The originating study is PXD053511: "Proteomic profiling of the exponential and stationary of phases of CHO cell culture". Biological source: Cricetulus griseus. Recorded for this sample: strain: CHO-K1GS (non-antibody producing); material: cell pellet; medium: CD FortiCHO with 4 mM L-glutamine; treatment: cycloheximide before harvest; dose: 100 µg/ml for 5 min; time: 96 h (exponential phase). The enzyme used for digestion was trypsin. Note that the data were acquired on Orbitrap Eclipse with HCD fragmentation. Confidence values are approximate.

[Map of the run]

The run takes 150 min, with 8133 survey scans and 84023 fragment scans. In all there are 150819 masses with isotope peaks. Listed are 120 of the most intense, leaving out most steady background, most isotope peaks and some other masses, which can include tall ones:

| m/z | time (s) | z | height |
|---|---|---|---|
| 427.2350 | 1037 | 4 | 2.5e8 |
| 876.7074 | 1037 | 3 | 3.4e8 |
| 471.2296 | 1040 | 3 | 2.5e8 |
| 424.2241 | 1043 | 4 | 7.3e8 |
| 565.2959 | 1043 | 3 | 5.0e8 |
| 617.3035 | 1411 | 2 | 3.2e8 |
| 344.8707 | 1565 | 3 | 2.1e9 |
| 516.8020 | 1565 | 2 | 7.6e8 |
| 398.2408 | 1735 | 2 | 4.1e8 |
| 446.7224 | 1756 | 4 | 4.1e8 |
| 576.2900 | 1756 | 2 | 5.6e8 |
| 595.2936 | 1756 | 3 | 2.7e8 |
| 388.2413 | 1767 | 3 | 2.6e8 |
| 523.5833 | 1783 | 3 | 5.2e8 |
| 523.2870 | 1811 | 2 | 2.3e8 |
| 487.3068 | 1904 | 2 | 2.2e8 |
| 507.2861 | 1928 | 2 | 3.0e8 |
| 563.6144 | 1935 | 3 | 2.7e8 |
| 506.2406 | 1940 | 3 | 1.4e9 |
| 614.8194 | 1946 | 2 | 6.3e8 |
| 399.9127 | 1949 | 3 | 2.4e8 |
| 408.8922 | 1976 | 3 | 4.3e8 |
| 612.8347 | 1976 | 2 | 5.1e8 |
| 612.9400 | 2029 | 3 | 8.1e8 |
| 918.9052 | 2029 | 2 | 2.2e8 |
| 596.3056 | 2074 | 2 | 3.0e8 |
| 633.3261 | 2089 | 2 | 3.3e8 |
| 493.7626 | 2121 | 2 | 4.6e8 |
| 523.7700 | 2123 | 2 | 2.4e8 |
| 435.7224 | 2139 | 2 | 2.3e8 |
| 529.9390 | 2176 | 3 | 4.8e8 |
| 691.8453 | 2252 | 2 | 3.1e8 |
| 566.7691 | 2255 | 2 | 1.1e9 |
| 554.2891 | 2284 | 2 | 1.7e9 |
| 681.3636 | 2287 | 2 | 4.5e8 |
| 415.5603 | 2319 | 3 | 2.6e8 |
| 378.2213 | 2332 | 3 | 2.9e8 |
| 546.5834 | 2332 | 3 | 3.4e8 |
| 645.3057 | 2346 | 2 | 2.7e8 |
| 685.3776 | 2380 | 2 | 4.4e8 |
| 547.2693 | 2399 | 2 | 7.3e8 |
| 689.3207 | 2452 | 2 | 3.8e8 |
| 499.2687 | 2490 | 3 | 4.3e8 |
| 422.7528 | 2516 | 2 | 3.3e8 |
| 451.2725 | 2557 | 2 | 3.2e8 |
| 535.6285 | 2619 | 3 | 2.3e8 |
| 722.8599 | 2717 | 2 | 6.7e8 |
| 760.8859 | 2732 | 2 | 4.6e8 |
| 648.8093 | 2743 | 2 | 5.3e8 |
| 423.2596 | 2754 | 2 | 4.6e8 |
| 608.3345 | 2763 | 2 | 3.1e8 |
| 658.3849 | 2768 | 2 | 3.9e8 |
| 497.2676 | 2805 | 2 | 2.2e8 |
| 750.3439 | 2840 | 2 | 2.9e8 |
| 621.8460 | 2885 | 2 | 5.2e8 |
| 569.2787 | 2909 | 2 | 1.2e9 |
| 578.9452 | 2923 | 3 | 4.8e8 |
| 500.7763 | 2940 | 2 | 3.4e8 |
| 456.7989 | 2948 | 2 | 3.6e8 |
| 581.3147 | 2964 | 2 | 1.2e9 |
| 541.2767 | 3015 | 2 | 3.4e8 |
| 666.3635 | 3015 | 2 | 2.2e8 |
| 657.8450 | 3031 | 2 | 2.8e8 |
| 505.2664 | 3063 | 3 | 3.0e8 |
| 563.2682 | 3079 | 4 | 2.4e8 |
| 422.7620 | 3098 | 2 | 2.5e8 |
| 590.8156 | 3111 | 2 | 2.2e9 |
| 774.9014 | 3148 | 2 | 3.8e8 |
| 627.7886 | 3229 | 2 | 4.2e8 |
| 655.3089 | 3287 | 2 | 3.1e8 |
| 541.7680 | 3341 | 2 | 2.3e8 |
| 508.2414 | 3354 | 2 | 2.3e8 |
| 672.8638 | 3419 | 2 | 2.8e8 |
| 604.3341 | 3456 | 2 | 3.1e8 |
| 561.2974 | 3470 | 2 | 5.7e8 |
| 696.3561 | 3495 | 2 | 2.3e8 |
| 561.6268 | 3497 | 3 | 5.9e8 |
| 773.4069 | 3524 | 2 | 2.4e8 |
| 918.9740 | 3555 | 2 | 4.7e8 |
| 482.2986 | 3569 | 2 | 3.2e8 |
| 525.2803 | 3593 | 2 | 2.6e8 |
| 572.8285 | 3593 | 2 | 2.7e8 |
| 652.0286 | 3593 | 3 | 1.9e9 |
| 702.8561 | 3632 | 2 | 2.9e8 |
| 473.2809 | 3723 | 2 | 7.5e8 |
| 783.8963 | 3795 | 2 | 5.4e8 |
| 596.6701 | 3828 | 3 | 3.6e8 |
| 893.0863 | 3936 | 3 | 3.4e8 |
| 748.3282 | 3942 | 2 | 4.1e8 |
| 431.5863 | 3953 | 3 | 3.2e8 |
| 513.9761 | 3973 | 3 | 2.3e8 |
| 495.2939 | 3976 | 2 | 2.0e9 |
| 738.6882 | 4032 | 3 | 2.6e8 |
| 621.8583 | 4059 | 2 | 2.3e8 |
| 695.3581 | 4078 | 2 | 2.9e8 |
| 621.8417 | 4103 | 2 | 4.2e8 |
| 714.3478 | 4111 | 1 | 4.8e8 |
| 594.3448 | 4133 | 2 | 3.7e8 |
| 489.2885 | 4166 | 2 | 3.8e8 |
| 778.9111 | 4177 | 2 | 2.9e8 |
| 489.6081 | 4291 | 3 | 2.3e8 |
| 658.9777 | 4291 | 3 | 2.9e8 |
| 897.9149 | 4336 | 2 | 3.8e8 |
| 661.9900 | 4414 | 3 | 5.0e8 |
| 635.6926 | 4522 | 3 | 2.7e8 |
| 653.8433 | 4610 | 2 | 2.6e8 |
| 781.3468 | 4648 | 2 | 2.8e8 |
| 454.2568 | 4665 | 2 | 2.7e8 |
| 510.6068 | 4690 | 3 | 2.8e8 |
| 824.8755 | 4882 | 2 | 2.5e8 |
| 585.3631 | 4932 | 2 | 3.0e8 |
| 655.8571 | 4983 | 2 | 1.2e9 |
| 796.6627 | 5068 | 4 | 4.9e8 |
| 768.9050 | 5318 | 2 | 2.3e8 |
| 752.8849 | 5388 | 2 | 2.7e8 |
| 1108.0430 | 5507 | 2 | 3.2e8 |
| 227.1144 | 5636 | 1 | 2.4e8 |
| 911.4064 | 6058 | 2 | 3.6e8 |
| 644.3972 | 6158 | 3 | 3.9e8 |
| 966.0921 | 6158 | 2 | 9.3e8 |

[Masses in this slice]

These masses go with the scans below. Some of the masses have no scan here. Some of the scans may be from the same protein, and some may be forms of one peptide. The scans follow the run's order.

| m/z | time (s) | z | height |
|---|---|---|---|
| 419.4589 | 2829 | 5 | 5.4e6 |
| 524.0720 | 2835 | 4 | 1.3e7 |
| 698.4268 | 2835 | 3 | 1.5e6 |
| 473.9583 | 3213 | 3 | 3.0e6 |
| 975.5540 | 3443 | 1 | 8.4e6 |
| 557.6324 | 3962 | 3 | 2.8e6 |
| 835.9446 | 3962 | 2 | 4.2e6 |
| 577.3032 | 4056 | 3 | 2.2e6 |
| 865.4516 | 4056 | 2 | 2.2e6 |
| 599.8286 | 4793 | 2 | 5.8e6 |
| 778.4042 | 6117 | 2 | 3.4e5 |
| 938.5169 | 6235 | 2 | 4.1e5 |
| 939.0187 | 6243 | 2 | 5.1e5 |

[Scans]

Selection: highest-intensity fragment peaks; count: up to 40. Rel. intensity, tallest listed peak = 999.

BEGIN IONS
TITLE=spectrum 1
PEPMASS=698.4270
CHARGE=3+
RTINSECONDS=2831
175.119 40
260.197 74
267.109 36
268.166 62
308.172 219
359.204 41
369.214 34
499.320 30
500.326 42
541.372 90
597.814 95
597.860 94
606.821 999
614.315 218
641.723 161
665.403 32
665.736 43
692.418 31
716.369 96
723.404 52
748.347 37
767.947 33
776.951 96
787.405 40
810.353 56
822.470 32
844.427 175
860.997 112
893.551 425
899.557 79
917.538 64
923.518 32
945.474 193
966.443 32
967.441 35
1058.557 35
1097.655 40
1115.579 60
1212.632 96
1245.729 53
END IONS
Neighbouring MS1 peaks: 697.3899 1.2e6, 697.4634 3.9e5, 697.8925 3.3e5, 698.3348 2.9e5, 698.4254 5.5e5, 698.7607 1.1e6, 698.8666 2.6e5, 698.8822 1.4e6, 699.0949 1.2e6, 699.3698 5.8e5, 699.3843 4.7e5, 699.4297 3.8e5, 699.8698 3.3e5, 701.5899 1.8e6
First choice: VAHPIRPKPPSATSIPAILK (prob. 90%)
Ions assigned:
260.197	y2 +LK
541.372	y5 +PAI
1097.655	y11
597.860	y12^2+ +P
893.551	y17^2+
641.723	y18^3+ +H
665.403	y19^3+ +A
308.172	b3 +VAH
899.557	b8
776.951	b15^2+
860.997	b17^2+ +PA
917.538	b18^2+ +I
767.947	b15-18^2+
692.418	precursor-18^3+
369.214	internal-SIPA
665.736	y19^3+ 13C

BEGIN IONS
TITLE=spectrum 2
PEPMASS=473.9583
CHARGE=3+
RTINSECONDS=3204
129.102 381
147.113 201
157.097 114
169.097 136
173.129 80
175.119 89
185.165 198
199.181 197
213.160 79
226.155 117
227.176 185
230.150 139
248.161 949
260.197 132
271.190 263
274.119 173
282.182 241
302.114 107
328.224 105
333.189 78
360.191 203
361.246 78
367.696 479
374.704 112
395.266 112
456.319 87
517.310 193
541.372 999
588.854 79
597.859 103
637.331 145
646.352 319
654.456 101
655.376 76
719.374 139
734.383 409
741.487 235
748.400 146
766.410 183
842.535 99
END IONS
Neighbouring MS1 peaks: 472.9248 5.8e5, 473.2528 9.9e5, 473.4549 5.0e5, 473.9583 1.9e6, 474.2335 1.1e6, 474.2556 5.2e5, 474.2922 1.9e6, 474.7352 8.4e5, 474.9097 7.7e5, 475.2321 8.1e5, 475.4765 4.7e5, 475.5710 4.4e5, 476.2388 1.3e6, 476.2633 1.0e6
Compared with scan 1, the neutral mass is about 673.41 Da lighter. Recurring here: scan 1's y2, y5 and y12^2+. Shifted by that mass: scan 1's b8 to 226.155 (b2 here).
First choice: PKPPSATSIPAILK (prob. 99%)
Ions assigned:
147.113	y1 +K
260.197	y2 +L
541.372	y5 +PAI
271.190	y5^2+
654.456	y6 +I
741.487	y7 +S
842.535	y8 +T
597.859	y12^2+
226.155	b2 +PK
766.410	b8
129.102	y1-18
588.854	y12-18^2+
748.400	b8-18
374.704	b8-18^2+
282.182	internal-IPA
395.266	internal-IPAI

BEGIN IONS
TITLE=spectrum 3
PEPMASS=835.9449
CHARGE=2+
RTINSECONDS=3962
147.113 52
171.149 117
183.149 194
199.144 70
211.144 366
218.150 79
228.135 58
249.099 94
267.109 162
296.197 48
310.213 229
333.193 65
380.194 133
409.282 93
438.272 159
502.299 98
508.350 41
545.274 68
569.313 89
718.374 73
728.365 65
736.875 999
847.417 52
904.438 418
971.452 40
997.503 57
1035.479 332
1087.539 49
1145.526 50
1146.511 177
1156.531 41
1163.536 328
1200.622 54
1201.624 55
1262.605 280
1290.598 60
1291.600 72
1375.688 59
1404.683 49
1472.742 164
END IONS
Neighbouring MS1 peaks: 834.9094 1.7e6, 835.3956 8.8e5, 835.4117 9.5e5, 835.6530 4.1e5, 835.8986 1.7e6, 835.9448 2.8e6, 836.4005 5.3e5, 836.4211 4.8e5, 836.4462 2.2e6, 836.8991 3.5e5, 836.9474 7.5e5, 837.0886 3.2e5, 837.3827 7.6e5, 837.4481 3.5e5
First choice: VVPLVQMGETDANVAK (prob. 99%)
Ions assigned:
147.113	y1 +K
218.150	y2 +A
502.299	y5 +ANV
718.374	y7 +TD
847.417	y8 +E
904.438	y9 +G
1035.479	y10 +M
1163.536	y11 +Q
1262.605	y12 +V
1375.688	y13 +L
1472.742	y14 +P
736.875	y14^2+
199.144	b2 +VV
296.197	b3 +P
409.282	b4 +L
508.350	b5 +V
1145.526	y11-18
1146.511	y11-17
728.365	y14-17^2+
171.149	a2
183.149	internal-PL-28
211.144	internal-PL
228.135	internal-VQ
310.213	internal-VPL
438.272	internal-PLVQ
569.313	internal-PLVQM

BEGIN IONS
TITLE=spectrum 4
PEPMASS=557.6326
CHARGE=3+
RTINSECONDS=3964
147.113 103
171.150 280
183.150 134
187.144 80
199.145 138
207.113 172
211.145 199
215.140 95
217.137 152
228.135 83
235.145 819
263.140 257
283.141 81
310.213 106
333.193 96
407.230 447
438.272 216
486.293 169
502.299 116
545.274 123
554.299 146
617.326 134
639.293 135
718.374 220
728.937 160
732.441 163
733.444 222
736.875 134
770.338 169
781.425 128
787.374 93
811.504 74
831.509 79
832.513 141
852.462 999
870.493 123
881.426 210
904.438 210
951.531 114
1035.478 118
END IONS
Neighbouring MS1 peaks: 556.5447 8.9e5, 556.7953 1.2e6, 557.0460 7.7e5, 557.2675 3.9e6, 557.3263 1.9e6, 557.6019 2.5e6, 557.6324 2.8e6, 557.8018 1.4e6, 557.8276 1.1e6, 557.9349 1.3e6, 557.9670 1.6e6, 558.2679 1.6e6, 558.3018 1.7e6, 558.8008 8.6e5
Same neutral mass as scan 3, in a different charge state and at about the same time. Recurring here: that scan's b2, y1, y5, y7, y9, y10 and y14^2+.
First choice: VVPLVQMGETDANVAK (prob. 90%)
Ions assigned:
147.113	y1 +K
502.299	y5
617.326	y6 +D
718.374	y7 +T
904.438	y9 +GE
1035.478	y10 +M
736.875	y14^2+
199.145	b2 +VV
171.150	a2
Likely interfering peptide: YVANLFPYK/2 at m/z 557.80, with b2 263.140, y3 407.230, y4 554.299, y6 781.425, y7 852.462, y8 951.531

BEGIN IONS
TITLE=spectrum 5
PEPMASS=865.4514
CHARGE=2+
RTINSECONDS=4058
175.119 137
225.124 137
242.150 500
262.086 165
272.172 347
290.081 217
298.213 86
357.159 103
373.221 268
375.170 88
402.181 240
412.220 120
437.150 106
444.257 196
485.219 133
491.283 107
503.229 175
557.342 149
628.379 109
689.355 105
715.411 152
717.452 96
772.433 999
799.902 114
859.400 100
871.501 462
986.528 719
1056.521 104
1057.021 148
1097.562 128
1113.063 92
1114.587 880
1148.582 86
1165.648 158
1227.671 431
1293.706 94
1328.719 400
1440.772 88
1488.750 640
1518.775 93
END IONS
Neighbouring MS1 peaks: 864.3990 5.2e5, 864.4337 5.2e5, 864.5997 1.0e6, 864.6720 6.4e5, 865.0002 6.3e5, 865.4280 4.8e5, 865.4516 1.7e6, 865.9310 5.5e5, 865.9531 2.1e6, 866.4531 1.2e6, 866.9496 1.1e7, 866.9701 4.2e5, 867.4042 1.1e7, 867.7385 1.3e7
First choice: IQC[+57.0215]TLQDVGSALATPR (prob. 99%)
Ions assigned:
175.119	y1 +R
272.172	y2 +P
373.221	y3 +T
444.257	y4 +A
557.342	y5 +L
628.379	y6 +A
715.411	y7 +S
772.433	y8 +G
871.501	y9 +V
986.528	y10 +D
1114.587	y11 +Q
1227.671	y12 +L
1328.719	y13 +T
1488.750	y14 +C[+57.0215]
242.150	b2 +IQ
402.181	b3 +C[+57.0215]
503.229	b4 +T
859.400	b7 +LQD
1097.562	y11-17
799.902	y15-18^2+
225.124	b2-17
485.219	b4-18
262.086	internal-C[+57.0215]T
357.159	internal-C[+57.0215]TL-18
375.170	internal-C[+57.0215]TL

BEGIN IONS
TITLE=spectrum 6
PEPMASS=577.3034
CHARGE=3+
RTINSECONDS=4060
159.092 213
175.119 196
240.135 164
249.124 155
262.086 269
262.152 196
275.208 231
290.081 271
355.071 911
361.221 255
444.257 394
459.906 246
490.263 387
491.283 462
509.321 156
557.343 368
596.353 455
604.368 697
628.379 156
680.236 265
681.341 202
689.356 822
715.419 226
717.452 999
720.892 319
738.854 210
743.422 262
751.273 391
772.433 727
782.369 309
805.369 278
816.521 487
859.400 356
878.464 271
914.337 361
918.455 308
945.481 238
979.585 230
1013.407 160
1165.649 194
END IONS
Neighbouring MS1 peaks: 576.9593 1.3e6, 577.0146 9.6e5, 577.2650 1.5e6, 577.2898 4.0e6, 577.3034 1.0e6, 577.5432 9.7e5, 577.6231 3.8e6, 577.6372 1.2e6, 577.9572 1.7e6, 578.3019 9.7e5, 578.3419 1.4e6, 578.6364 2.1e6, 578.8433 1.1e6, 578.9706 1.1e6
The same neutral mass as scan 5, at another charge and at about the same time. The peaks in common include scan 5's b7, y1, y4, y5, y6, y7 and y8.
First choice: IQC[+57.0215]TLQDVGSALATPR (prob. 90%)
Ions assigned:
175.119	y1 +R
444.257	y4 +ATP
557.343	y5 +L
628.379	y6 +A
715.419	y7 +S
772.433	y8 +G
859.400	b7
Likely interfering peptide: C[+57.0215]EFQDAYVLLSEKK/3 at m/z 577.29, with y2 275.208, b2 290.081, y4 491.283, y5 604.368, b5 680.236, y6 717.452, b6 751.273, y7 816.521, b7 914.337, y8 979.585, b8 1013.407, y10 1165.649

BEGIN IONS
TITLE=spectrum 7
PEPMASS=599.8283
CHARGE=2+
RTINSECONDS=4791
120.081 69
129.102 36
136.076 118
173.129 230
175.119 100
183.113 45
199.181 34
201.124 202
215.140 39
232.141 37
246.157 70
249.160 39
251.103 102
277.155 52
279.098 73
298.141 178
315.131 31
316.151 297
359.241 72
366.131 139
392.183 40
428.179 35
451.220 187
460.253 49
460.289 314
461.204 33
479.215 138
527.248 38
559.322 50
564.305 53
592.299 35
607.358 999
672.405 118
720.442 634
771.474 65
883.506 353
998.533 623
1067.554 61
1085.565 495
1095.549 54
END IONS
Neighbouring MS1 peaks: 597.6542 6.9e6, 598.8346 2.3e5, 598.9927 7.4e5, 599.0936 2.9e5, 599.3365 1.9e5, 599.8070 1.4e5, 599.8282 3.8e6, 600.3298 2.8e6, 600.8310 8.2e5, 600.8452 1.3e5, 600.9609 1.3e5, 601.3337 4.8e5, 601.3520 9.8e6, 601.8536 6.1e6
First choice: LSDYLFTIAR (prob. 99%)
Ions assigned:
175.119	y1 +R
246.157	y2 +A
359.241	y3 +I
460.289	y4 +T
607.358	y5 +F
720.442	y6 +L
883.506	y7 +Y
998.533	y8 +D
1085.565	y9 +S
201.124	b2 +LS
316.151	b3 +D
479.215	b4 +Y
592.299	b5 +L
1067.554	y9-18
183.113	b2-18
298.141	b3-18
461.204	b4-18
173.129	a2
451.220	a4
564.305	a5
215.140	internal-TI
249.160	internal-YL-28
251.103	internal-DY-28
277.155	internal-YL
279.098	internal-DY
366.131	internal-SDY
392.183	internal-DYL
120.081	immonium F
136.076	immonium Y

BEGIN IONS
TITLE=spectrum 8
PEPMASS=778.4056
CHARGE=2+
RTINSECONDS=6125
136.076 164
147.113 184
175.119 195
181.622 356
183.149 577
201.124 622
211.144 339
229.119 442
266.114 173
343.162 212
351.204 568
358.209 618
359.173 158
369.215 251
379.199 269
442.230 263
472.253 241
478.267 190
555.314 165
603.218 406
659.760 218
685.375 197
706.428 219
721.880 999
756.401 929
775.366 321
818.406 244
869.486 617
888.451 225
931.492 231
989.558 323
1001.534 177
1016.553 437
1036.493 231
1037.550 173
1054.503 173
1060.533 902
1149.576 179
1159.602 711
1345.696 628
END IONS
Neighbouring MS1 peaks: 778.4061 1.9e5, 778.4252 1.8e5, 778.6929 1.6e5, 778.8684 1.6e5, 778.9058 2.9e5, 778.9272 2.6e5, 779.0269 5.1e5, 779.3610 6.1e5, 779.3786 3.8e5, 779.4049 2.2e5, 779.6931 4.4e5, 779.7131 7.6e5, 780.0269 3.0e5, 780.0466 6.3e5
First choice: EGPIVELEQWIDK (prob. 99%)
Ions assigned:
147.113	y1 +K
818.406	y6
931.492	y7 +L
1060.533	y8 +E
1159.602	y9 +V
685.375	y11^2+ +PI
266.114	b3-18
379.199	b4-18
478.267	b5-18

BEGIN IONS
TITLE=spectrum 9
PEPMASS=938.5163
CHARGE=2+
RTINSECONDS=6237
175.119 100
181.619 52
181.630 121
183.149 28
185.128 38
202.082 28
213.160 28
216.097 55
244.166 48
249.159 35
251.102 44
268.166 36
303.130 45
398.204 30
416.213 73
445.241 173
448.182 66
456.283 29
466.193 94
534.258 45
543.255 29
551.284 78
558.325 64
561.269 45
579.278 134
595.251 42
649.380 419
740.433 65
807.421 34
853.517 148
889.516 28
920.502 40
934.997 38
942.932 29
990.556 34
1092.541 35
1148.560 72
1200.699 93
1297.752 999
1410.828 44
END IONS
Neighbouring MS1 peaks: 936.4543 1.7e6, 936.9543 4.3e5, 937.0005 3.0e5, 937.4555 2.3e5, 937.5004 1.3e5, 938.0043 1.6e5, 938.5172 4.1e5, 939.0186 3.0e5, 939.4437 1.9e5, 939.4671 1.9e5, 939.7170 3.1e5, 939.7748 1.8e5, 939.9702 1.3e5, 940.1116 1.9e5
First choice: YSSQLPPLTAFILPSGGK (prob. 90%)
Ions assigned:
445.241	y5
558.325	y6 +L
889.516	y9 +AFI
990.556	y10 +T
1200.699	y12 +PL
1297.752	y13 +P
649.380	y13^2+
1410.828	y14 +L
251.102	b2 +YS
466.193	b4 +SQ
579.278	b5 +L
448.182	b4-18
561.269	b5-18
551.284	a5
202.082	internal-SGG
216.097	internal-SQ
303.130	internal-SSQ
416.213	internal-SSQL

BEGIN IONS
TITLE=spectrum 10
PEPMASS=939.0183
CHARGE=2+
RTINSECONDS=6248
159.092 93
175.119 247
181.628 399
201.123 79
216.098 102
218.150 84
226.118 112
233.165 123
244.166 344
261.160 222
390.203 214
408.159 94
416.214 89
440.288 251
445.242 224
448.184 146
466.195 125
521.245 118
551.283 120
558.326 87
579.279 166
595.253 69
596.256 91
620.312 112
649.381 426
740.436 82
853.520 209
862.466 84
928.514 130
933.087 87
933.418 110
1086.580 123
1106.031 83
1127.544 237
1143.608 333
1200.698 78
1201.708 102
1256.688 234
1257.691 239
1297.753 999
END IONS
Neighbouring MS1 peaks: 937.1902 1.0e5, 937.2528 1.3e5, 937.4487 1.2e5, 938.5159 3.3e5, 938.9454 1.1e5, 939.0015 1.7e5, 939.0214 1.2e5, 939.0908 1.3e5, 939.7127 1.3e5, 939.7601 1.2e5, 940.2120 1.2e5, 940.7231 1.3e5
First choice: YSSQLPPLTAFILPSGGK with an M+1 precursor (prob. 90%)
Ions assigned:
261.160	y3 +GGK
445.242	y5 +PS
558.326	y6 +L
1200.698	y12
1297.753	y13 +P
649.381	y13^2+
466.195	b4
579.279	b5 +L
448.184	b4-18
551.283	a5
416.214	internal-SSQL
1201.708	y12 13C

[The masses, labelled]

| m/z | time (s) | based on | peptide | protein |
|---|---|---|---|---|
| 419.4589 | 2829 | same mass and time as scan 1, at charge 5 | VAHPIRPKPPSATSIPAILK | Prpf19 |
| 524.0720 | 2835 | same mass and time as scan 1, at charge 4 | VAHPIRPKPPSATSIPAILK | Prpf19 |
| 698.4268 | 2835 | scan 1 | VAHPIRPKPPSATSIPAILK | Prpf19 |
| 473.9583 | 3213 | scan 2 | PKPPSATSIPAILK | Prpf19 |
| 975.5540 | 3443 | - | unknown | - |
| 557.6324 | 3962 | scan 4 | VVPLVQMGETDANVAK | Mmab |
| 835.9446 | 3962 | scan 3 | VVPLVQMGETDANVAK | Mmab |
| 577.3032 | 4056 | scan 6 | IQC[+57.0215]TLQDVGSALATPR | Mmab |
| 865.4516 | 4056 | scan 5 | IQC[+57.0215]TLQDVGSALATPR | Mmab |
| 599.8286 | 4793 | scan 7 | LSDYLFTIAR | Mmab |
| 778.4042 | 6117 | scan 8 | EGPIVELEQWIDK | Mmab |
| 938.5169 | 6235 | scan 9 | YSSQLPPLTAFILPSGGK | Mmab |
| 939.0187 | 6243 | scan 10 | YSSQLPPLTAFILPSGGK with an M+1 precursor | Mmab |

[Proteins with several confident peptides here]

- Scans 1 and 2: 2 peptides of Pre-mRNA-processing factor 19 (Prpf19, A0A8C2LD13). These scans cover residues 55-74 of its 502 residues.
- Scans 3, 4, 5, 6, 7, 8, 9 and 10: 5 peptides of Corrinoid adenosyltransferase MMAB (Mmab, G3HI80). These scans cover residues 111-126, 141-171, 190-205 and 210-219 of its 237 residues.